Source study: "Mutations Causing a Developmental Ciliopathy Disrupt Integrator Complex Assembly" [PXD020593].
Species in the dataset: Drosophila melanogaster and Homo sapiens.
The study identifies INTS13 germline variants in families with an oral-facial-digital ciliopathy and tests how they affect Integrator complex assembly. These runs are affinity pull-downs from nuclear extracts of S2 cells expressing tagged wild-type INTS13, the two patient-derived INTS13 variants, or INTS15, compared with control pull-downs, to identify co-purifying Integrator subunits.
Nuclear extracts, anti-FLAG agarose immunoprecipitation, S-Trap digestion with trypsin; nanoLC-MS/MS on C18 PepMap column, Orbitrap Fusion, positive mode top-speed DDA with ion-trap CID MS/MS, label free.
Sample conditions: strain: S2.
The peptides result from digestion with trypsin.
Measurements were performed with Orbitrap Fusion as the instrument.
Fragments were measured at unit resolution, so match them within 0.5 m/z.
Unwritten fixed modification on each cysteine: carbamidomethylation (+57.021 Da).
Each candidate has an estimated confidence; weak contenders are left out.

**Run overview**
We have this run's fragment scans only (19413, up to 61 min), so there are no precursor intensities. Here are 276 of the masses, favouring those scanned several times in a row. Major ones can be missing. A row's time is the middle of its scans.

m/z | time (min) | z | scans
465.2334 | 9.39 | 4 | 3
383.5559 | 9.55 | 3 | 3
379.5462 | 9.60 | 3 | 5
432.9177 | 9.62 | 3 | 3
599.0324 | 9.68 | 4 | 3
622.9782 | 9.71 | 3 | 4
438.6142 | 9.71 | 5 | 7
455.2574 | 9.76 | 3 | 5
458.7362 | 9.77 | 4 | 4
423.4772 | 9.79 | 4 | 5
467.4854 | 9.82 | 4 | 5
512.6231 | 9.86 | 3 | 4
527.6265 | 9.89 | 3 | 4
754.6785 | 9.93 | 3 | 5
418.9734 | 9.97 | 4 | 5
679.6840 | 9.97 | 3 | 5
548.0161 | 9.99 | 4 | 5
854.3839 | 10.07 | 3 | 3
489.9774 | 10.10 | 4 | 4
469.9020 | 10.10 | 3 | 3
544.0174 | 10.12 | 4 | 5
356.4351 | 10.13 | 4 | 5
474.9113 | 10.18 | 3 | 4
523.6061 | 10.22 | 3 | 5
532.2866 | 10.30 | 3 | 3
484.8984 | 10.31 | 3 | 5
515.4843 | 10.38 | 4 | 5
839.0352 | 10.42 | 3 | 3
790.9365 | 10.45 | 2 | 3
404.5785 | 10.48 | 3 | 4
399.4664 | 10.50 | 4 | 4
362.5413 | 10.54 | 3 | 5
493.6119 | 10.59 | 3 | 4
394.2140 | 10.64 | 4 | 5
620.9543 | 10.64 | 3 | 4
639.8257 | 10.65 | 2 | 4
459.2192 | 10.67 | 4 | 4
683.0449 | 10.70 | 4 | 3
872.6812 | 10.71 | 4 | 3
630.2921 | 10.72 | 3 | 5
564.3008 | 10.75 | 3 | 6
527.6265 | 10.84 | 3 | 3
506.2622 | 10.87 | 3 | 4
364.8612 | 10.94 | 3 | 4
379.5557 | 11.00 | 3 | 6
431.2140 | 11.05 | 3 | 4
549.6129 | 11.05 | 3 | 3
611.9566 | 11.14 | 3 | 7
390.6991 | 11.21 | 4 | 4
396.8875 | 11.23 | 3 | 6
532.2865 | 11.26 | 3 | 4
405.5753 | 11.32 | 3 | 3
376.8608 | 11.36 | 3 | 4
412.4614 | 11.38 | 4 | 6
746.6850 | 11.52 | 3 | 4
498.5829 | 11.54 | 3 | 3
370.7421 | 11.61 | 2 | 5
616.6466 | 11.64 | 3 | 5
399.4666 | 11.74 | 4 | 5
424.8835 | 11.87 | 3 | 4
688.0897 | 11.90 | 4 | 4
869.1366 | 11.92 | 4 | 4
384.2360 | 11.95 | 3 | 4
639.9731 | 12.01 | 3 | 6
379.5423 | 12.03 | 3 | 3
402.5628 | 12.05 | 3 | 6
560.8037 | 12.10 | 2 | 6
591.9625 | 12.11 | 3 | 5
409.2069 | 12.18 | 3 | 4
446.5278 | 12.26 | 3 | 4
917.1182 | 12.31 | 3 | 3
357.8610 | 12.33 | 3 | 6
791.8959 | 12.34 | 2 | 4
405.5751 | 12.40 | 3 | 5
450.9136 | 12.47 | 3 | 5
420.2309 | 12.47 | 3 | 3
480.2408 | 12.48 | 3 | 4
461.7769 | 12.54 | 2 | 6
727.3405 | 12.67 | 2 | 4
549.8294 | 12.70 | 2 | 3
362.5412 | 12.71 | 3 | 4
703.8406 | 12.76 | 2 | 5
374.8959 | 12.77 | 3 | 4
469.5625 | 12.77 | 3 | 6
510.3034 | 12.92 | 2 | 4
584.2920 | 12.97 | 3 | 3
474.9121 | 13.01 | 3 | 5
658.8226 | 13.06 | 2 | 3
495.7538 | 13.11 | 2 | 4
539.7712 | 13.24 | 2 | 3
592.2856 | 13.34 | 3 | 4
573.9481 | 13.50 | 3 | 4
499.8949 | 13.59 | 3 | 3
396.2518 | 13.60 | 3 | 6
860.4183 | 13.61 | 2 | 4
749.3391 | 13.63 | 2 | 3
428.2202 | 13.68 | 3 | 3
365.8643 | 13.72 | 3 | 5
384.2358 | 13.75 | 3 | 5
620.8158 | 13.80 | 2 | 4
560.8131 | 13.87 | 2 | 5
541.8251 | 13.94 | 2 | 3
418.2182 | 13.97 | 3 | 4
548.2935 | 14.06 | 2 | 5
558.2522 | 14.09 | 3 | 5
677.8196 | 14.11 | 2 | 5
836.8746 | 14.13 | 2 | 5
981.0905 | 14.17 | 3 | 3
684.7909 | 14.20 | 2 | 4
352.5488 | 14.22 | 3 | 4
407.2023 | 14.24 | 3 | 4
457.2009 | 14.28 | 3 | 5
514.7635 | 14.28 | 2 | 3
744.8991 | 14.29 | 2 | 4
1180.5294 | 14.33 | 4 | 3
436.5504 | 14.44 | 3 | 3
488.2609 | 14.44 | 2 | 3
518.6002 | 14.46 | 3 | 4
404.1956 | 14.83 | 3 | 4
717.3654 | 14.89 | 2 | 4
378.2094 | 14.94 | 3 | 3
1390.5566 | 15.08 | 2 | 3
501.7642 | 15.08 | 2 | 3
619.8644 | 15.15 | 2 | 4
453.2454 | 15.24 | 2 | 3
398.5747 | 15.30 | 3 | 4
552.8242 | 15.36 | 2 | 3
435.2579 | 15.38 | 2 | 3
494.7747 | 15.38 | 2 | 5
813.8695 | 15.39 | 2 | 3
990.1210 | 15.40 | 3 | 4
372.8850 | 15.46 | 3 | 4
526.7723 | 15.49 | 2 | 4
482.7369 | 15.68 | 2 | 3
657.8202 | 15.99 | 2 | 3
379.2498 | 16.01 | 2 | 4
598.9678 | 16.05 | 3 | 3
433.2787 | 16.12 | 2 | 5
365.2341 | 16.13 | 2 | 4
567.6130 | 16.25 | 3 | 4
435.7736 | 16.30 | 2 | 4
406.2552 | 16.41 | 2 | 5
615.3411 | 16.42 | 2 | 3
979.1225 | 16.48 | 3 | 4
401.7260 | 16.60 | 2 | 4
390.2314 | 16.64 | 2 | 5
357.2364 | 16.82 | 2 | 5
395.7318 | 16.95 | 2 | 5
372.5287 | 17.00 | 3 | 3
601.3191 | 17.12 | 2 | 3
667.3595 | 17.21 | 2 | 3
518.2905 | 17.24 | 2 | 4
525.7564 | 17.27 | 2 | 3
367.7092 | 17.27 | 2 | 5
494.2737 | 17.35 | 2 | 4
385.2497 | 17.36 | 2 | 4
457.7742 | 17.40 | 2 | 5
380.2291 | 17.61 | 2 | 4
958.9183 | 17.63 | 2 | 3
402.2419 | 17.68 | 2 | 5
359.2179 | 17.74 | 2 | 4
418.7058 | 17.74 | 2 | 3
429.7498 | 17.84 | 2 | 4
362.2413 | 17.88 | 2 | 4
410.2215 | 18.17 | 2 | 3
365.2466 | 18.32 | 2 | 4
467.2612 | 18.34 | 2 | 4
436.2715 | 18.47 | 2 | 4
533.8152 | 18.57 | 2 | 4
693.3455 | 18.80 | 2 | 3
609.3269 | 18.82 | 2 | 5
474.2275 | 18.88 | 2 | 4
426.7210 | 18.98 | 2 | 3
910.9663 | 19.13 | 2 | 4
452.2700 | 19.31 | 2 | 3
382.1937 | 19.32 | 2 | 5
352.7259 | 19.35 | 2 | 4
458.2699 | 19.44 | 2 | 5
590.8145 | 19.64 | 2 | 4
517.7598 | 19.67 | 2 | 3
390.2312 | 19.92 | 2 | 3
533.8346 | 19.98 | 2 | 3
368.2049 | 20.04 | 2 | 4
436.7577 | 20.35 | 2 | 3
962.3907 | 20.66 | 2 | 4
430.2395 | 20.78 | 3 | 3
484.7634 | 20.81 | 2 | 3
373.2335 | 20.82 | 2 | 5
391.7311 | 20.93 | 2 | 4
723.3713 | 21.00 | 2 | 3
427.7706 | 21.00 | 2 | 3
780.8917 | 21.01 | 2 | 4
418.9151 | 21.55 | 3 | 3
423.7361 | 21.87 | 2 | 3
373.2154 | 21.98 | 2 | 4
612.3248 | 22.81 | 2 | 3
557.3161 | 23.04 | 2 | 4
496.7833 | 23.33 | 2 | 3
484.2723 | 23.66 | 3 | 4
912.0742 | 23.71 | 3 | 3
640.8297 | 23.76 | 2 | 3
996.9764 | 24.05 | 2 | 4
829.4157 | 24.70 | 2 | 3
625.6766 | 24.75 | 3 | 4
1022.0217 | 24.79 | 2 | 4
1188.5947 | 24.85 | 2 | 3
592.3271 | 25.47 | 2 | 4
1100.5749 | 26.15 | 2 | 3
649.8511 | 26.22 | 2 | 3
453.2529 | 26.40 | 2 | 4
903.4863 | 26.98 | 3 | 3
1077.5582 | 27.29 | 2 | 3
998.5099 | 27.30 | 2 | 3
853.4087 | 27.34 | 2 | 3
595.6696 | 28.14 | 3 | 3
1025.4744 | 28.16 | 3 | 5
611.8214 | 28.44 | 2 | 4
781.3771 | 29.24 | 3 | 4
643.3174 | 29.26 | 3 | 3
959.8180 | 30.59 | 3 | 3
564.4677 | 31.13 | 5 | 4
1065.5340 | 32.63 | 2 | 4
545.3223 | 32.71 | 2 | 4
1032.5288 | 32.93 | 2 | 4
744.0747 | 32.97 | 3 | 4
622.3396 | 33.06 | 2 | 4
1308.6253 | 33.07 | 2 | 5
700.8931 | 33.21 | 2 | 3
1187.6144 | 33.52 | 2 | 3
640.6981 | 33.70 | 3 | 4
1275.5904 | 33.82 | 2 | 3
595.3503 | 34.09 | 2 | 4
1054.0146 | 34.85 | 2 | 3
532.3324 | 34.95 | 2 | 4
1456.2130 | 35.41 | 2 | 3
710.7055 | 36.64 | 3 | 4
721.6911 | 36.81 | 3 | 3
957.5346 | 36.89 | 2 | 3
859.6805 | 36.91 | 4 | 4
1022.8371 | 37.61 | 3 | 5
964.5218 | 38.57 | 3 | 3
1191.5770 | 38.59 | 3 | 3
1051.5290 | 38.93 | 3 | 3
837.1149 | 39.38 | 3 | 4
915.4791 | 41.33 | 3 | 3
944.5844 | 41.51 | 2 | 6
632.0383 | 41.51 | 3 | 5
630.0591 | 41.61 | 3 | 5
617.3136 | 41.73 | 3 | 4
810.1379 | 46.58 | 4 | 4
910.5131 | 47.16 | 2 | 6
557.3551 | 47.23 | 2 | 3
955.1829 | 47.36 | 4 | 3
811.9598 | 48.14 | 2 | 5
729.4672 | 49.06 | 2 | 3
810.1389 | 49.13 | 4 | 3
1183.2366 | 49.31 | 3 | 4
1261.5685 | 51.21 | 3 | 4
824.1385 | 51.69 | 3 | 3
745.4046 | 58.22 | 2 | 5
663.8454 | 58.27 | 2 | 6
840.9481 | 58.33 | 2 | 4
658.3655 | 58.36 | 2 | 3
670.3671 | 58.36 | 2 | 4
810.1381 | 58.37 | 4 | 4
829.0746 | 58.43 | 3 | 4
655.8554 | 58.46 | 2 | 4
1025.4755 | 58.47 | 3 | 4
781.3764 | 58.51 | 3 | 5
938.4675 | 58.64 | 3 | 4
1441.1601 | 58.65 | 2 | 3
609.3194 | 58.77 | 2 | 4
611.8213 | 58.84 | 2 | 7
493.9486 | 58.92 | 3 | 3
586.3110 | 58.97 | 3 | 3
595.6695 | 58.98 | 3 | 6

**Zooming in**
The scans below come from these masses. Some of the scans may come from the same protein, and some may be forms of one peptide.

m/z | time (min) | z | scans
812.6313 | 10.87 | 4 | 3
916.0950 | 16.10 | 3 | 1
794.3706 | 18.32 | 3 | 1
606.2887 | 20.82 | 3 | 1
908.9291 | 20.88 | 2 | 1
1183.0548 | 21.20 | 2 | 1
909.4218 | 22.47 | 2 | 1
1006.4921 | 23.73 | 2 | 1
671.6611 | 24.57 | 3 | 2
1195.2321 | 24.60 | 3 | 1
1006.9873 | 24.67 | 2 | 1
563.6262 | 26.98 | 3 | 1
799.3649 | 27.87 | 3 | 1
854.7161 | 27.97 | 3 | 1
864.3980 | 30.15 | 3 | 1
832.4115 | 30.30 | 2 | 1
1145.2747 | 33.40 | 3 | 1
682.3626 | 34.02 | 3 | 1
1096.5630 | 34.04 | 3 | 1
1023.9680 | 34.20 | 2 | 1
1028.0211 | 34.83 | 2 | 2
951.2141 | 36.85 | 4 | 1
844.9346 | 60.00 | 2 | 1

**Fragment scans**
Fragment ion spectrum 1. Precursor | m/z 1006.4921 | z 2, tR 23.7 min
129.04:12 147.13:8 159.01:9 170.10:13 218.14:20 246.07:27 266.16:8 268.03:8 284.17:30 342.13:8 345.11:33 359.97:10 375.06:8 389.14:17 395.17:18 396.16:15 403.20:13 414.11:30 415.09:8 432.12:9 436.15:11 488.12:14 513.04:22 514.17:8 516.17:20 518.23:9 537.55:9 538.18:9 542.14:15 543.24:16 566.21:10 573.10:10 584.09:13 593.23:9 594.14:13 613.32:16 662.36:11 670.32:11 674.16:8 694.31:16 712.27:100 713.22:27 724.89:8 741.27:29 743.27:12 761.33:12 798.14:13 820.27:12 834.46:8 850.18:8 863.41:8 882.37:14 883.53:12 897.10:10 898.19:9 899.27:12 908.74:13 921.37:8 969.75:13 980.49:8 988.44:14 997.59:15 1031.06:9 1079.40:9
Possible sequences:
  NMVSVWNNGQGIPVTMHK 0.99
Fragment matches: y_1-H2O = 129.04; y_1 = 147.13; immonium W = 159.01; b_2 = 246.07; y_2 = 284.17; b_3 = 345.11; b_4-H2O = 414.11; b_4 = 432.12; y_4 = 516.17; y_6-H2O = 694.31; y_6 = 712.27; y_6 M+1 = 713.22; y_13^2+ = 741.27; y_15^2+ = 834.46; y_8 = 882.37; parent-H2O^2+ = 997.59

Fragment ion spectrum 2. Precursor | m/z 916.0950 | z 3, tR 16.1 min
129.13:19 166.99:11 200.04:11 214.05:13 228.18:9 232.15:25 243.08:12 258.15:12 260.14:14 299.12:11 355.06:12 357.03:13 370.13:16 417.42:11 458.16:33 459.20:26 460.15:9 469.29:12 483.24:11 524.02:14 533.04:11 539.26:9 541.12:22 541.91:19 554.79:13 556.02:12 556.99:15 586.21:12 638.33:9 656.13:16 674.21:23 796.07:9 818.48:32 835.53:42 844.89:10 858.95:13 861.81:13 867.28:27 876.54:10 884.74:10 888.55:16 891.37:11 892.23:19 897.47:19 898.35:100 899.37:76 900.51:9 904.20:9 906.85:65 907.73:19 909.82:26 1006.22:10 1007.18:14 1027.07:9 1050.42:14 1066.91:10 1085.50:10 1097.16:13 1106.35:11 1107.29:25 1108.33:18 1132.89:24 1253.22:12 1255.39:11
Possible sequences:
  IQQLLHICSDHYETSSADDEKEK 0.90
Fragment matches: y_1-H2O = 129.13; b_3 = 370.13; b_4 = 483.24; b_18^2+ = 1050.42; y_19^2+ = 1132.89; y_21^2+ = 1253.22

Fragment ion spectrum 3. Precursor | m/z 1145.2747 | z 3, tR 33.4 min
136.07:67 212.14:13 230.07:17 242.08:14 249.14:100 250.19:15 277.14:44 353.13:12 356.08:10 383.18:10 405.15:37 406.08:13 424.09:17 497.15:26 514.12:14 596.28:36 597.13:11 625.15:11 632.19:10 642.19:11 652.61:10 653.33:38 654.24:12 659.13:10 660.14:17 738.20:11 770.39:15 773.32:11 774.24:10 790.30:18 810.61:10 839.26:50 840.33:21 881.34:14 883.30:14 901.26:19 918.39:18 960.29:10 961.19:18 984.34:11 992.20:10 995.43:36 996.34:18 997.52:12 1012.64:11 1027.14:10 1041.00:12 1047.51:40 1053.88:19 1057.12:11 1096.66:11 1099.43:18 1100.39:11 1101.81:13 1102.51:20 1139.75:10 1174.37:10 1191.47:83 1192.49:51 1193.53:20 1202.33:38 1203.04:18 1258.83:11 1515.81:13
Possible sequences:
  YIQTGNIQILSGNRLEISELPVGVWTQNYK 0.90
Fragment matches: immonium Y = 136.07; a_2 = 249.14; b_2 = 277.14; b_3 = 405.15; b_3 M+1 = 406.08; y_3 = 424.09; y_10^2+ = 596.28; y_5 = 653.33; y_5 M+1 = 654.24; b_6-NH3 = 660.14; b_7-NH3 = 773.32; b_7 = 790.30; y_6 = 839.26; y_6 M+1 = 840.33; b_8 = 918.39; b_18-H2O^2+ = 992.20; y_8 = 995.43; y_8 M+1 = 996.34; y_19^2+ = 1102.51; y_10 = 1191.47; y_10 M+1 = 1192.49; y_21^2+ = 1202.33; y_22^2+ = 1258.83; y_27^2+ = 1515.81

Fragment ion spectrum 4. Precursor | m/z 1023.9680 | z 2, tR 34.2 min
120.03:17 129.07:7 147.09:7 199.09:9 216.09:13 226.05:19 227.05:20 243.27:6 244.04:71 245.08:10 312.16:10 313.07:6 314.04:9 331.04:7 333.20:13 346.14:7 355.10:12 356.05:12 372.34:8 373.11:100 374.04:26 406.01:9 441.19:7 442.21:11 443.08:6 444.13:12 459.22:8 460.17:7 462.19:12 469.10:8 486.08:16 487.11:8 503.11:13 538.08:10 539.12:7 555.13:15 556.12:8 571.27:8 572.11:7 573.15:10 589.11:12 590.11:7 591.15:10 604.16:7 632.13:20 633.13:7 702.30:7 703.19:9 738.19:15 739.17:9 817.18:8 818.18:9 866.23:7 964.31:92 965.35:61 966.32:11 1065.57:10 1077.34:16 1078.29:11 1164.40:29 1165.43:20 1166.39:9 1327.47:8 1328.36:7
Possible sequences:
  NEELSFYSLPEFEEWK 0.99
Fragment matches: immonium F = 120.03; y_1-H2O = 129.07; y_1 = 147.09; a_2 = 216.09; b_2-H2O = 226.05; b_2-NH3 = 227.05; b_2 = 244.04; y_2 = 333.20; b_3-H2O = 355.10; b_3-NH3 = 356.05; b_3 = 373.11; b_3 M+1 = 374.04; y_3-H2O = 444.13; y_3 = 462.19; b_4-NH3 = 469.10; b_4 = 486.08; b_5-H2O = 555.13; b_5 = 573.15; y_4 = 591.15; b_6-H2O = 702.30; b_6-NH3 = 703.19; y_5 = 738.19; y_5 M+1 = 739.17; b_7-NH3 = 866.23; y_7 = 964.31; y_7 M+1 = 965.35; y_8 = 1077.34; y_8 M+1 = 1078.29; y_9 = 1164.40; y_9 M+1 = 1165.43; y_10 = 1327.47; y_10 M+1 = 1328.36

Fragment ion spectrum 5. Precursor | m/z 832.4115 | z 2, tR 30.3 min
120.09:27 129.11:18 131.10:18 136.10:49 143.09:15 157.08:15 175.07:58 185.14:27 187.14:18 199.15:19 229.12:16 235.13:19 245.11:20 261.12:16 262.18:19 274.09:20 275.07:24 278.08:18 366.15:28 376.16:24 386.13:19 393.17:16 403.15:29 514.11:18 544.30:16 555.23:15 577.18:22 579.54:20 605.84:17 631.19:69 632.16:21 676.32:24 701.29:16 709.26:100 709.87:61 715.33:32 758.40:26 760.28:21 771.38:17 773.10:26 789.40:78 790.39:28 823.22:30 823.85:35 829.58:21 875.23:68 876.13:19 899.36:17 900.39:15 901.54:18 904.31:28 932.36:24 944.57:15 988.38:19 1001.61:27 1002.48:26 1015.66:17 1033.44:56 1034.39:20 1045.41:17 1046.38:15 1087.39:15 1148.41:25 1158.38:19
Possible sequences:
  MDRLDEDIVALMSR 0.99
Fragment matches: y_1-H2O = 157.08; y_1 = 175.07; y_2 = 262.18; b_3-NH3 or y_7-H2O^2+ = 386.13; y_3 = 393.17; b_3 = 403.15; y_5 = 577.18; b_5 = 631.19; b_5 M+1 = 632.16; y_6 = 676.32; y_12^2+ = 709.26; b_6 = 760.28; y_7-H2O = 771.38; y_7 = 789.40; y_7 M+1 = 790.39; parent-H2O^2+ = 823.22; b_7 = 875.23; b_7 M+1 = 876.13; y_8 = 904.31; b_8 = 988.38; y_9 = 1033.44; y_9 M+1 = 1034.39; b_9 = 1087.39; y_10 = 1148.41; b_10 = 1158.38

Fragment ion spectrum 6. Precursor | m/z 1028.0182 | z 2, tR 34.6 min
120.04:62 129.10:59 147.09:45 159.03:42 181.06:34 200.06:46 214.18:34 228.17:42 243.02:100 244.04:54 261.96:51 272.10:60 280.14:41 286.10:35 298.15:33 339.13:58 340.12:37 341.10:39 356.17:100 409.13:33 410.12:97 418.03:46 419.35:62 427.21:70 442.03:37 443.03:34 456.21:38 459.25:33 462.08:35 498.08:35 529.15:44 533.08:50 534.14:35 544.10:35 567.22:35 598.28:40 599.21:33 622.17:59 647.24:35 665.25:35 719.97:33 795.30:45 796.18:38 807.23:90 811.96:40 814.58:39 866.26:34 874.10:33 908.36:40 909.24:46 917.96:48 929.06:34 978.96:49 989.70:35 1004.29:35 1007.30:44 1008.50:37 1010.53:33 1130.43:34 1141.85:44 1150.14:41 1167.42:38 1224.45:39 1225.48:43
Possible sequences:
  QNLAASFVNGFVNAGFGVDK 0.98
Fragment matches: immonium F = 120.04; y_1 = 147.09; b_2 = 243.02; y_2 = 261.96; b_3 = 356.17; b_4-H2O = 409.13; b_4-NH3 = 410.12; y_4 = 418.03; b_4 = 427.21; b_5 = 498.08; b_6-H2O = 567.22; y_6 = 622.17; y_8 = 807.23; y_12 = 1224.45

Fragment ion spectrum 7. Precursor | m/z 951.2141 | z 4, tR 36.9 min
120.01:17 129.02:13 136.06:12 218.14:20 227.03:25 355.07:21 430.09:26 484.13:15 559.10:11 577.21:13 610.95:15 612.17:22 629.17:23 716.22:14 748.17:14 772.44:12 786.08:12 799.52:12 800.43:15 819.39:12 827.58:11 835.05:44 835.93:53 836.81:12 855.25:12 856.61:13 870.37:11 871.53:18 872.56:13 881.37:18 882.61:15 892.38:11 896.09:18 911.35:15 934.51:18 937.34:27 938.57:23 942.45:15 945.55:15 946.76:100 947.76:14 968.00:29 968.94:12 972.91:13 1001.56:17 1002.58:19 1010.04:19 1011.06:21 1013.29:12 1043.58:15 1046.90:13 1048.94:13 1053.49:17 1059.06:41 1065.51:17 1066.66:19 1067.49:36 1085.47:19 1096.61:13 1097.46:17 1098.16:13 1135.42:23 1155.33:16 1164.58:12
Possible sequences:
  DKEQQPELSDEDQQLQEELELLVQHLQEPDAK 0.99
Fragment matches: y_1-H2O = 129.02; y_2 = 218.14; b_2-NH3 = 227.03; b_3-H2O = 355.07; y_4 = 430.09; b_4-NH3 = 484.13; y_5 = 559.10; b_5-NH3 = 612.17; b_5 = 629.17; y_7 = 800.43; y_21^3+ = 835.05; b_14^2+ = 835.93; b_7 = 855.25; y_15^2+ = 881.37; b_15^2+ = 892.38; y_8 = 937.34; parent-H2O^4+ = 946.76; y_17^2+ = 1010.04; y_9 = 1065.51; y_18^2+ = 1066.66; b_18^2+ = 1085.47; y_10 = 1164.58

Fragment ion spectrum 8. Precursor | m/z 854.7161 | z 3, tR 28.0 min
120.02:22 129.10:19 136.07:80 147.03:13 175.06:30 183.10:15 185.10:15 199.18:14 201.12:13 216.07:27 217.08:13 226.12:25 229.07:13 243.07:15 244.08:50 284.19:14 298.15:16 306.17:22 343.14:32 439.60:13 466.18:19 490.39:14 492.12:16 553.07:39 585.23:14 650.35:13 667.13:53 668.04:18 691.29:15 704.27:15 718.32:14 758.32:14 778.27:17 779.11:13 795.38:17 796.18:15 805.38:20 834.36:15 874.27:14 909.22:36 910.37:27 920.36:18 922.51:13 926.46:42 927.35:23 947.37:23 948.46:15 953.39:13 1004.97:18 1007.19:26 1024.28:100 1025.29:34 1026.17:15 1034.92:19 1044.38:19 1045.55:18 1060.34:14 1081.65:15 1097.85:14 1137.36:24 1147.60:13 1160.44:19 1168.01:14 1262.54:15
Possible sequences:
  NEVDPAHALLSDYIDNQNSCMR 0.99
Fragment matches: immonium Y = 136.07; y_1 = 175.06; a_2 = 216.07; b_2 = 244.08; y_2 = 306.17; b_3 = 343.14; y_3 = 466.18; y_4 = 553.07; y_5 = 667.13; y_5 M+1 = 668.04; b_13-H2O^2+ = 704.27; y_6-NH3 = 778.27; y_6 = 795.38; b_8 = 834.36; y_7 = 909.22; b_9 = 947.37; y_8-NH3 = 1007.19; y_8 = 1024.28; y_8 M+1 = 1025.29; b_10 = 1060.34; y_9 = 1137.36; b_11 = 1147.60; y_20^2+ = 1160.44; b_12 = 1262.54

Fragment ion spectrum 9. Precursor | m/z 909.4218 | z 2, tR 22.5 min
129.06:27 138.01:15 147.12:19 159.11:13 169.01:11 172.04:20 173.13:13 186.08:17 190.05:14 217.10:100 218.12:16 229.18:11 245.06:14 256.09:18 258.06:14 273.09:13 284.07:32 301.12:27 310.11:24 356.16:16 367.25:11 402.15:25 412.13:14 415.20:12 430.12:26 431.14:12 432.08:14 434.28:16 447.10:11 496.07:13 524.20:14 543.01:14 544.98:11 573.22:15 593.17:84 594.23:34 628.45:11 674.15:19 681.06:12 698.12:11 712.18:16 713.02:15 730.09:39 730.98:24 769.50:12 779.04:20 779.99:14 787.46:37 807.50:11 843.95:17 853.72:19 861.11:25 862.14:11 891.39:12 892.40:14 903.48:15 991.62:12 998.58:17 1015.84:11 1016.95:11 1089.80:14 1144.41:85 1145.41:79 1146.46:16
Possible sequences:
  MIN[Deamidated]GQEPSVMHPWYK 0.85
  MINGQ[Deamidated]EPSVMHPWYK 0.05
Fragment matches under the best match: y_1-H2O = 129.06; y_1 = 147.12; immonium W = 159.11; a_2 = 217.10; b_2 = 245.06; y_2 = 310.11; y_3 = 496.07; y_8^2+ = 524.20; b_5 = 544.98; y_4 = 593.17; y_4 M+1 = 594.23; b_6 = 674.15; y_5-H2O = 712.18; y_5 or y_12^2+ = 730.09; y_13^2+ = 787.46; y_14^2+ = 843.95; y_6 = 861.11; y_6 M+1 = 862.14; y_9 = 1144.41

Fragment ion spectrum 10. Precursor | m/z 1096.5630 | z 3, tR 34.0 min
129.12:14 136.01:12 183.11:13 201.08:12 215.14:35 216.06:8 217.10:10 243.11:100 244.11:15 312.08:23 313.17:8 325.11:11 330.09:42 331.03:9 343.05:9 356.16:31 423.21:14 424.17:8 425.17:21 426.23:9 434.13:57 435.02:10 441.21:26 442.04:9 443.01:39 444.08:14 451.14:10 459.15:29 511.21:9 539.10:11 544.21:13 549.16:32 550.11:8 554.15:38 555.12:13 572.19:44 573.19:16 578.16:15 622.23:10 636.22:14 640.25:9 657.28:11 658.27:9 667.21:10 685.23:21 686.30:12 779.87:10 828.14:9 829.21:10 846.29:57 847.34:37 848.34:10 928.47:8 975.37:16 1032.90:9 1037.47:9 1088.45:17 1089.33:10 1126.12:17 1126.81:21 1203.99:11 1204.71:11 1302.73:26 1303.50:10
Possible sequences:
  LEISELPVGVWTQNYKENVLEPLSN[Deamidated]GTEK 0.98
Fragment matches: immonium Y = 136.01; a_2 = 215.14; b_2 = 243.11; b_3 = 356.16; b_4-H2O = 425.17; y_4 = 434.13; y_4 M+1 = 435.02; a_5 = 544.21; y_5 = 549.16; y_5 M+1 = 550.11; b_5-H2O = 554.15; b_5-H2O M+1 = 555.12; b_5 = 572.19; b_5 M+1 = 573.19; y_6 = 636.22; a_6 = 657.28; b_6-H2O = 667.21; b_6 = 685.23; b_6 M+1 = 686.30; y_14^2+ = 779.87; y_8 = 846.29; y_8 M+1 = 847.34; y_9 = 975.37; y_18^2+ = 1032.90; b_10 = 1037.47; y_10 = 1088.45; y_10 M+1 = 1089.33; y_19^2+ = 1126.12; y_21^2+ = 1203.99

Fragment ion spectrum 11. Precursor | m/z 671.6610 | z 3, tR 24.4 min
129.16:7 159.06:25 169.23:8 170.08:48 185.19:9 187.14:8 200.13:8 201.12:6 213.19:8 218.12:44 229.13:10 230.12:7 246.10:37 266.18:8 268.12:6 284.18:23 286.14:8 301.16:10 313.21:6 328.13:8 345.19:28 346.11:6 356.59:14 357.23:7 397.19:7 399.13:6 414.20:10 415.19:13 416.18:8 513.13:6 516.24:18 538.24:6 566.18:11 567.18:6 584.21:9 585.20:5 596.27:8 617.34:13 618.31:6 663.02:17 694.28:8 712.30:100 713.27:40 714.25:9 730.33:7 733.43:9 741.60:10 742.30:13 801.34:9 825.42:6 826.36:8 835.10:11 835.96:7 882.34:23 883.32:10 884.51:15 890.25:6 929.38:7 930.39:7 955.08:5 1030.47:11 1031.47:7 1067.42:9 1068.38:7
Against scan 1, the neutral mass is about 0.99 Da heavier. Recurring here: that scan's b_2, b_3, y_2, y_4, y_6 and y_8.
Possible sequences:
  NMVSVWNN[Deamidated]GQGIPVTMHK 0.80
  NMVSVWN[Deamidated]NGQGIPVTMHK 0.10
Fragment matches under the best match: y_1-H2O = 129.16; immonium W = 159.06; a_2 = 218.12; b_2-NH3 = 229.13; b_2 = 246.10; y_2-H2O or b_5^2+ = 266.18; y_2 = 284.18; b_3-NH3 = 328.13; b_3 = 345.19; y_10^3+ or y_6^2+ = 356.59; y_3-H2O = 397.19; b_4-H2O = 414.20; y_3 = 415.19; y_4 = 516.24; b_10^2+ = 566.18; y_6-H2O = 694.28; y_6 = 712.30; y_6 M+1 = 713.27; y_13^2+ = 742.30; y_7 = 825.42; y_15^2+ = 835.10; y_8 = 882.34; y_8 M+1 = 883.32; y_16^2+ = 884.51; b_8-NH3 = 929.38; y_10 = 1067.42; y_10 M+1 = 1068.38

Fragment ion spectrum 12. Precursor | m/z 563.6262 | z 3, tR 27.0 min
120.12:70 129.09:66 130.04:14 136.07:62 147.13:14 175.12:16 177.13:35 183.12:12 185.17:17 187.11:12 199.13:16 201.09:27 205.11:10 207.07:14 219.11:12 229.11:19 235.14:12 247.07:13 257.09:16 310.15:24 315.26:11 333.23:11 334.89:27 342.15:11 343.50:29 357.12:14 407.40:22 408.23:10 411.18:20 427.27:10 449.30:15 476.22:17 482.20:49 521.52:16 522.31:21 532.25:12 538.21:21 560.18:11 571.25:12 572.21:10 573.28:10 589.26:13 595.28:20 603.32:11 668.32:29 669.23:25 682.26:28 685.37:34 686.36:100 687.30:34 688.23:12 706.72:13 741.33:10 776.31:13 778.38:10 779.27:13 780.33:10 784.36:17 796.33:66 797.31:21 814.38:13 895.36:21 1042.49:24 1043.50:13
Possible sequences:
  GFQQVSFVNSIATYK 0.99
Fragment matches: immonium F = 120.12; y_1-H2O = 129.09; immonium Y = 136.07; y_1 = 147.13; a_2 = 177.13; b_2 = 205.11; y_2 = 310.15; y_3 = 411.18; y_4 = 482.20; a_5 = 532.25; b_5 = 560.18; y_5 = 595.28; y_6 = 682.26; b_7-H2O = 776.31; y_7 = 796.33; y_7 M+1 = 797.31; y_8 = 895.36; y_9 = 1042.49; y_9 M+1 = 1043.50

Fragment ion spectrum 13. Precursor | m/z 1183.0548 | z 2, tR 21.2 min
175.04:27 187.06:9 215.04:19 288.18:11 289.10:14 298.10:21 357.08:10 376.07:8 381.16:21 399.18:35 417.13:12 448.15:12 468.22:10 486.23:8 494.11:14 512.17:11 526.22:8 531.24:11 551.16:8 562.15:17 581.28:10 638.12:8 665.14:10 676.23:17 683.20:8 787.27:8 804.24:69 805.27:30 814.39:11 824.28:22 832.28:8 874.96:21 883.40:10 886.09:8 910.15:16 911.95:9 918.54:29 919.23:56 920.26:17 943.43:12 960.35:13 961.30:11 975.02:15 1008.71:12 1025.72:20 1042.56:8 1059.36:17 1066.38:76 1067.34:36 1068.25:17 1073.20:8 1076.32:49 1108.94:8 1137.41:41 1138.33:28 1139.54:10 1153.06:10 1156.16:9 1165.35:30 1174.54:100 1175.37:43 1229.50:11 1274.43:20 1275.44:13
Possible sequences:
  LTTTLSTNQMHAFDQNNCLR 0.99
Fragment matches: y_1 = 175.04; a_2 = 187.06; b_2 = 215.04; y_2 or a_3 = 288.18; b_3-H2O = 298.10; b_4-H2O = 399.18; b_4 = 417.13; y_3 = 448.15; b_5-H2O = 512.17; y_4 = 562.15; y_5 = 676.23; y_6-NH3 = 787.27; y_6 = 804.24; y_6 M+1 = 805.27; b_8-H2O = 814.39; y_13^2+ = 824.28; b_8 = 832.28; y_14^2+ = 874.96; y_15^2+ = 918.54; y_7 = 919.23; y_7 M+1 = 920.26; b_9-NH3 = 943.43; b_9 = 960.35; y_16^2+ = 975.02; y_8 = 1066.38; y_8 M+1 = 1067.34; y_18^2+ = 1076.32; y_9 = 1137.41; y_9 M+1 = 1138.33; y_10 = 1274.43; y_10 M+1 = 1275.44

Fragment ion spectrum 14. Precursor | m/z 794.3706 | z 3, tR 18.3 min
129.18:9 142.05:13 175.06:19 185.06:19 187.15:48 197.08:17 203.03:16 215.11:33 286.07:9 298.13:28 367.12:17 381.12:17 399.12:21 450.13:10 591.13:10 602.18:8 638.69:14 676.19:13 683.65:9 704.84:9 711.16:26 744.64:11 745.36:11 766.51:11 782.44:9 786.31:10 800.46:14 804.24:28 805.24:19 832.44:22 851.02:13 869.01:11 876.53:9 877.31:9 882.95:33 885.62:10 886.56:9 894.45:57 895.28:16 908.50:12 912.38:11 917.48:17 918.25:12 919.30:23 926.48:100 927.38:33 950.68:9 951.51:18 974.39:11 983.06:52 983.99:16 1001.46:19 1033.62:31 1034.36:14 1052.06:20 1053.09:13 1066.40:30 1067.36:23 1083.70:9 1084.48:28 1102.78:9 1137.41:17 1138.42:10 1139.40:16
Compared with scan 13, the neutral mass is about 15.99 Da heavier. Shared peaks include scan 13's b_2, y_1, y_5, y_6, y_7, y_8 and y_9. Shifted by that mass, divided by the ion's charge: scan 13's y_14^2+ to 882.95, y_15^2+ to 926.48, y_16^2+ to 983.06, y_18^2+ to 1084.48.
Possible sequences:
  LTTTLSTNQM[Oxidation]HAFDQNNCLR 0.99
Fragment matches: y_1 = 175.06; a_2 = 187.15; b_2-H2O = 197.08; b_2 = 215.11; b_3-H2O = 298.13; b_4-H2O = 399.12; y_5 = 676.19; y_11^2+ = 711.16; y_6-H2O = 786.31; y_6 = 804.24; y_13^2+ or b_8 = 832.44; y_14^2+ = 882.95; y_7 = 919.30; y_15^2+ = 926.48; y_16^2+ = 983.06; y_17^2+ = 1033.62; y_8 = 1066.40; y_8 M+1 = 1067.36; y_18^2+ = 1084.48; y_9 = 1137.41; y_9 M+1 = 1138.42

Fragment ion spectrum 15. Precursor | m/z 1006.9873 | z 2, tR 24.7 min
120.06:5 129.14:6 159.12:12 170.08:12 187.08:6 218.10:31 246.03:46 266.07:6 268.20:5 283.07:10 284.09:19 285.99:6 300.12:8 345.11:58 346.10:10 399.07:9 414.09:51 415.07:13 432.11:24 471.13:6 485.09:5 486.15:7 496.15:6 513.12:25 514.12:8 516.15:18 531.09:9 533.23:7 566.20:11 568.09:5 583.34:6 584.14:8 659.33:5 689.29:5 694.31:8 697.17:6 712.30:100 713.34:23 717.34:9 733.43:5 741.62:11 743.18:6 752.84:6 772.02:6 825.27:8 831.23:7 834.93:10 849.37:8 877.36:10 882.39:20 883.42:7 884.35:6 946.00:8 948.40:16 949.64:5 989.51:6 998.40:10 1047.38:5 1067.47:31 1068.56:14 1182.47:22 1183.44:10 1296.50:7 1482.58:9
Against scan 1, the neutral mass is about 0.99 Da heavier. Recurring here: scan 1's b_2, b_3, b_4, y_2, y_4, y_6, y_8 and y_15^2+.
Possible sequences:
  NMVSVWNN[Deamidated]GQGIPVTMHK 0.90
Fragment matches: y_1-H2O = 129.14; immonium W = 159.12; a_2 = 218.10; b_2 = 246.03; y_2-H2O = 266.07; y_2 = 284.09; b_3 = 345.11; b_4-H2O = 414.09; b_4 = 432.11; b_5-H2O = 513.12; y_4 = 516.15; b_5 = 531.09; a_6 = 689.29; y_6-H2O = 694.31; y_6 = 712.30; y_6 M+1 = 713.34; b_6 = 717.34; y_7 = 825.27; b_7 = 831.23; y_15^2+ = 834.93; y_8 = 882.39; y_8 M+1 = 883.42; y_10 = 1067.47; y_10 M+1 = 1068.56; y_11 = 1182.47; y_11 M+1 = 1183.44; y_12 = 1296.50; y_13 = 1482.58

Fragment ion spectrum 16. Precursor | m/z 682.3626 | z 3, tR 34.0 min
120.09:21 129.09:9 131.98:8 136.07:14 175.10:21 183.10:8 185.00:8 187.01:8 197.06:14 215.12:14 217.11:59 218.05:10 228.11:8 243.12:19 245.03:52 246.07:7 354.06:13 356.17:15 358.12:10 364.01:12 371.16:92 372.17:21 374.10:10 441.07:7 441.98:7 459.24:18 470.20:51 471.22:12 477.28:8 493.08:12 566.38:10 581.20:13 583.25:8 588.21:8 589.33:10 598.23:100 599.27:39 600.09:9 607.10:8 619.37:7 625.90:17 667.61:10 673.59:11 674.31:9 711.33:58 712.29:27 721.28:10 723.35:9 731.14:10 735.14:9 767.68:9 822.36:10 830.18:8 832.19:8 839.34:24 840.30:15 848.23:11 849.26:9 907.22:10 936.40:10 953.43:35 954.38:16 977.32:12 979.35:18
Possible sequences:
  MLITFDEELNQLQVPVR 0.99
Fragment matches: immonium F = 120.09; y_1 = 175.10; a_2 = 217.11; b_2-NH3 = 228.11; b_2 = 245.03; y_6^2+ = 356.17; b_3 = 358.12; y_3 = 371.16; y_3 M+1 = 372.17; b_4-H2O = 441.07; b_4 = 459.24; y_4 = 470.20; y_4 M+1 = 471.22; y_8^2+ = 477.28; y_5-NH3 = 581.20; b_5-H2O = 588.21; y_5 = 598.23; y_5 M+1 = 599.27; y_6 = 711.33; y_6 M+1 = 712.29; b_6 = 721.28; y_7-NH3 or a_7 = 822.36; b_7-H2O = 832.19; y_7 = 839.34; y_7 M+1 = 840.30; b_16^2+ or y_8-NH3 = 936.40; y_8 = 953.43; y_8 M+1 = 954.38; b_8 = 979.35

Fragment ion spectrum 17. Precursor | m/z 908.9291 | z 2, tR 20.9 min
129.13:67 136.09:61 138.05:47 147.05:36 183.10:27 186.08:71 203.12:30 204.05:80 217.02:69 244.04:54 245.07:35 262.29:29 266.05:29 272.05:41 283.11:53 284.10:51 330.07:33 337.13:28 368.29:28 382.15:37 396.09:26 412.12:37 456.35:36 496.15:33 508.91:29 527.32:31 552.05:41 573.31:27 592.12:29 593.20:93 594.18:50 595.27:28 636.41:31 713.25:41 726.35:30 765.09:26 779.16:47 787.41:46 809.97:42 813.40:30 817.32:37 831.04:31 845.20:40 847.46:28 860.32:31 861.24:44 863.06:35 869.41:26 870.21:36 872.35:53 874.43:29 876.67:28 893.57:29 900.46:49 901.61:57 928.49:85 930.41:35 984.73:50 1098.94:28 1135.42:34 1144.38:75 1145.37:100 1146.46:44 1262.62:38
Against scan 9, this peptide measures about 0.99 Da lighter. Shared peaks include scan 9's y_1, y_3, y_4, y_6 and y_9.
Possible sequences:
  MINGQEPSVMHPWYK 0.90
Fragment matches: immonium Y = 136.09; y_1 = 147.05; a_2 = 217.02; y_3 = 496.15; y_4 = 593.20; y_6 = 861.24; y_9 = 1144.38

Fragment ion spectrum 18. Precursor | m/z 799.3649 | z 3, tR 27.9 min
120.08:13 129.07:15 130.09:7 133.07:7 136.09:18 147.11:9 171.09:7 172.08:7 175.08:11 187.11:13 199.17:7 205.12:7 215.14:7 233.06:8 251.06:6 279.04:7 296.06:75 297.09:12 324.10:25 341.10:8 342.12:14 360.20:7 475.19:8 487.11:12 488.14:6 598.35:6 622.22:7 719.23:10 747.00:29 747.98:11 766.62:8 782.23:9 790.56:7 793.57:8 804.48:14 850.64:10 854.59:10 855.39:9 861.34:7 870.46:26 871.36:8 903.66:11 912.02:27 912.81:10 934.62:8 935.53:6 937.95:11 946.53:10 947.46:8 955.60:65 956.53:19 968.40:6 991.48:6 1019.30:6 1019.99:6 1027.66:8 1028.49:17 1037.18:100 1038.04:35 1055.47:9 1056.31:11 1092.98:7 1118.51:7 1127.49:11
Possible sequences:
  CYYSNTDAIIYVVDSADRDR 0.99
Fragment matches: a_1 = 133.07; immonium Y = 136.09; y_1 = 175.08; a_2 = 296.06; b_2 = 324.10; y_6^2+ = 360.20; b_3 = 487.11; y_10^2+ = 598.35; y_6 = 719.23; y_13^2+ = 747.00; b_13^2+ = 782.23; parent-H2O^3+ = 793.57; y_14^2+ = 804.48; y_16^2+ = 912.02; y_17-H2O^2+ = 946.53; y_17^2+ = 955.60; y_18^2+ = 1037.18; y_19^2+ = 1118.51

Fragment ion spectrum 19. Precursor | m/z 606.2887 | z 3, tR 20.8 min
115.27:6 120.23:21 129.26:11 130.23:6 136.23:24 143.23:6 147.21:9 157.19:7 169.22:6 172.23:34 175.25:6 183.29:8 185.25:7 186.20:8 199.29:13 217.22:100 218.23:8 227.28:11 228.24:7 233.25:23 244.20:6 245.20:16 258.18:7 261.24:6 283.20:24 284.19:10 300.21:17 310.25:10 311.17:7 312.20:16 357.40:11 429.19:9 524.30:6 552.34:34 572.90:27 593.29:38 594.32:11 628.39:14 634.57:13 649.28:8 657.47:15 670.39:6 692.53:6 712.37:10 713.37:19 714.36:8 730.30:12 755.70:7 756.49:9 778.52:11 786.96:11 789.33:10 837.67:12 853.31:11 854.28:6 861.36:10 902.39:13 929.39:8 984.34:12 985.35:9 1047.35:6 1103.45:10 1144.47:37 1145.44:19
The same neutral mass as scan 17, at another charge and at about the same time. Shared peaks include scan 17's y_1, y_4, y_6 and y_9.
Possible sequences:
  MINGQEPSVMHPWYK 0.99
Fragment matches: immonium Y = 136.23; y_1 = 147.21; a_2 = 217.22; b_2 = 245.20; y_2 = 310.25; b_8^2+ = 429.19; y_8^2+ = 524.30; y_9^2+ = 572.90; y_4 = 593.29; y_4 M+1 = 594.32; y_10-H2O^2+ = 628.39; y_11-H2O^2+ = 692.53; y_5-H2O = 712.37; y_5-NH3 = 713.37; y_5-NH3 M+1 = 714.36; y_5 = 730.30; y_13^2+ = 786.96; y_6 = 861.36; y_8 = 1047.35; y_9 = 1144.47; y_9 M+1 = 1145.44

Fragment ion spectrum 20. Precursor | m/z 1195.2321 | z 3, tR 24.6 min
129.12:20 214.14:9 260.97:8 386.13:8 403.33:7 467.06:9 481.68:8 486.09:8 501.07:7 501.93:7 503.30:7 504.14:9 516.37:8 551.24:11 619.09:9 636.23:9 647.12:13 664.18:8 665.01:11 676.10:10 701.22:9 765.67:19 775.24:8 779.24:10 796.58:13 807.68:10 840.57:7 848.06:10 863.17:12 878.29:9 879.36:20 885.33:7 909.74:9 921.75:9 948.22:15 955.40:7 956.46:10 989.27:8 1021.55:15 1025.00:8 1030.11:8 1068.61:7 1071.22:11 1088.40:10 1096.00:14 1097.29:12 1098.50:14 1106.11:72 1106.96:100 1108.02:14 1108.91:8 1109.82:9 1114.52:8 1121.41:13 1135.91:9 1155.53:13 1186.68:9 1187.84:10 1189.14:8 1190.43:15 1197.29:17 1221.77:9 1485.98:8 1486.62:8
Possible sequences:
  KNEELSFYSLPEFEEWKNDTANHHTYNIK 0.75
  another sequence or form 0.25
Fragment matches: y_1-H2O = 129.12; b_4 = 501.07; b_6 = 701.22; y_6 = 775.24; b_15^2+ = 921.75; b_9 = 1098.50; y_27^3+ = 1114.52; b_18^2+ = 1135.91; y_24^2+ = 1485.98

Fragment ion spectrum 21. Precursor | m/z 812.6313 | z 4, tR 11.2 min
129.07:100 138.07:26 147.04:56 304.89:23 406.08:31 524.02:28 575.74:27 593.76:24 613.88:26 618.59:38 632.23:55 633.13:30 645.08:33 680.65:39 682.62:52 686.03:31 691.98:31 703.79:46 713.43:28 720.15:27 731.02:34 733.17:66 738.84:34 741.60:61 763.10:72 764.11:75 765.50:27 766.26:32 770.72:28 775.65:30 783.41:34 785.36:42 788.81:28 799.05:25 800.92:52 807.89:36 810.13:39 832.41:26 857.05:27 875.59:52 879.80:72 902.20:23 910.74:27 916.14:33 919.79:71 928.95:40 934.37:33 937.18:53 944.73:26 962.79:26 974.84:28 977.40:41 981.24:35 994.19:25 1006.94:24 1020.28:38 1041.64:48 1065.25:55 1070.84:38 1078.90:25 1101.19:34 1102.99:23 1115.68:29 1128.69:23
Possible sequences: no reliable match

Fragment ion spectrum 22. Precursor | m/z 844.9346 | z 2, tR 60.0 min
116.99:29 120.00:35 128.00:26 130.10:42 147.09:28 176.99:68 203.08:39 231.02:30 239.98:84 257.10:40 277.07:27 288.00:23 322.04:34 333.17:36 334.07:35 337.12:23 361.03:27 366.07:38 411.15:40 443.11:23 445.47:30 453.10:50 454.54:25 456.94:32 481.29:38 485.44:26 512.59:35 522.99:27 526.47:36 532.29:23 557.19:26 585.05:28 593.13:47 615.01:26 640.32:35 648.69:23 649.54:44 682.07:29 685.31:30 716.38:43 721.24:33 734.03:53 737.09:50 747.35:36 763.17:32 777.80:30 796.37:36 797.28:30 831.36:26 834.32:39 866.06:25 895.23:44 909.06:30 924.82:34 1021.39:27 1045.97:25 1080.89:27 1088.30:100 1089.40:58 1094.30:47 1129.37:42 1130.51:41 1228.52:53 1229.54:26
The same neutral mass as scan 12, at another charge, but 33 min later. The peaks in common include scan 12's y_1, y_3, y_6, y_7 and y_8.
Possible sequences:
  GFQQVSFVNSIATYK 0.99
Fragment matches: immonium F = 120.00; y_1 = 147.09; a_2 = 176.99; b_3 = 333.17; y_3 = 411.15; b_4-H2O = 443.11; a_5 = 532.29; y_11^2+ = 615.01; y_6 = 682.07; y_7 = 796.37; y_8 = 895.23; b_10 = 1094.30; y_10 = 1129.37; y_11 = 1228.52; y_11 M+1 = 1229.54

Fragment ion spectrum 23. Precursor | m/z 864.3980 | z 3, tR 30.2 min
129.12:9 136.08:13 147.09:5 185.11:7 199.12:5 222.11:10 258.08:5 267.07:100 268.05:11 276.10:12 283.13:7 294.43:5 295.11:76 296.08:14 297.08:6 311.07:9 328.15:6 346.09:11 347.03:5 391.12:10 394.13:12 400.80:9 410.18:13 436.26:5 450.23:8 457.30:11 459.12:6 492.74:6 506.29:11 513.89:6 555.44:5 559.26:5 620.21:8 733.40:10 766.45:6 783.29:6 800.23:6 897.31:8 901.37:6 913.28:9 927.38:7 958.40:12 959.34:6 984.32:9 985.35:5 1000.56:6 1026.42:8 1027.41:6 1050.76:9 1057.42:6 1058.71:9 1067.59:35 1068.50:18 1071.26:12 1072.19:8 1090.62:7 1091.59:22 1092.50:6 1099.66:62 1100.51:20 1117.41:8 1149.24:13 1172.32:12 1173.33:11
Possible sequences:
  MYVPTM[Oxidation]IFGHLLTSSNYNDDEK 0.98
Fragment matches: y_1-H2O = 129.12; immonium Y = 136.08; y_1 = 147.09; y_2-H2O = 258.08; a_2 = 267.07; y_2 = 276.10; b_2 = 295.11; y_5^2+ = 311.07; y_3 = 391.12; b_3 = 394.13; y_8^2+ = 492.74; y_4 = 506.29; y_5 = 620.21; y_19^3+ = 733.40; y_6 = 783.29; y_7 = 897.31; y_16^2+ = 927.38; y_8 = 984.32; y_8 M+1 = 985.35; y_17^2+ = 1000.56; y_18^2+ = 1050.76; y_9 = 1071.26; y_9 M+1 = 1072.19; y_19-H2O^2+ = 1090.62; y_19^2+ = 1099.66; y_20^2+ = 1149.24; y_10 = 1172.32; y_10 M+1 = 1173.33

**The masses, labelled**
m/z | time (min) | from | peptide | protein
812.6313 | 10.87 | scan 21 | unassigned | -
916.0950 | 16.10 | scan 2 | IQQLLHICSDHYETSSADDEKEK | Rpn1
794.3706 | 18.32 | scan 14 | LTTTLSTNQM[Oxidation]HAFDQNNCLR | Top2
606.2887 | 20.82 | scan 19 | MINGQEPSVMHPWYK | Top2
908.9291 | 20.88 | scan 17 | MINGQEPSVMHPWYK | Top2
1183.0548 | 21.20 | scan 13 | LTTTLSTNQMHAFDQNNCLR | Top2
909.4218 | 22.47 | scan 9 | MIN[Deamidated]GQEPSVMHPWYK (site uncertain) | Top2
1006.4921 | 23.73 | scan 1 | NMVSVWNNGQGIPVTMHK | Top2
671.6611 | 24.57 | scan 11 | NMVSVWNN[Deamidated]GQGIPVTMHK (site uncertain) | Top2
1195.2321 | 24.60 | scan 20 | KNEELSFYSLPEFEEWKNDTANHHTYNIK (uncertain) | Top2, if the peptide is right
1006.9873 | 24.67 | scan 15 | NMVSVWNN[Deamidated]GQGIPVTMHK | Top2
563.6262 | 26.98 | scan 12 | GFQQVSFVNSIATYK | Top2
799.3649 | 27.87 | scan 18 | CYYSNTDAIIYVVDSADRDR | Arl1
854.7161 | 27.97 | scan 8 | NEVDPAHALLSDYIDNQNSCMR | Rpn1
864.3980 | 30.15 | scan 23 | MYVPTM[Oxidation]IFGHLLTSSNYNDDEK | Top2
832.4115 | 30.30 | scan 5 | MDRLDEDIVALMSR | Top2
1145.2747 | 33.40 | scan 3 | YIQTGNIQILSGNRLEISELPVGVWTQNYK | Top2
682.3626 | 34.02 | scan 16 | MLITFDEELNQLQVPVR | Rpn1
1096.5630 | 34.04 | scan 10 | LEISELPVGVWTQNYKENVLEPLSN[Deamidated]GTEK | Top2
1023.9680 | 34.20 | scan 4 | NEELSFYSLPEFEEWK | Top2
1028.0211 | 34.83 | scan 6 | QNLAASFVNGFVNAGFGVDK | Rpn1
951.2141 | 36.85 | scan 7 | DKEQQPELSDEDQQLQEELELLVQHLQEPDAK | Rpn1
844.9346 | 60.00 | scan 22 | GFQQVSFVNSIATYK | Top2

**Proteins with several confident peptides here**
- Scans 1, 3, 4, 5, 9, 10, 11, 12, 13, 14, 15, 17, 19, 22 and 23: 9 peptides of DNA topoisomerase 2 (Top2, P15348). These scans cover residues 95-112, 116-137, 209-222, 288-302, 564-579, 859-873, 887-929 and 973-992 of its 1447 residues. Scan 20 may belong here too.
- Scans 2, 6, 7, 8 and 16: 5 peptides of 26S proteasome non-ATPase regulatory subunit 2 (Rpn1, Q9VW54). These scans cover residues 36-67, 366-385, 453-474, 610-632 and 840-856 of its 919 residues.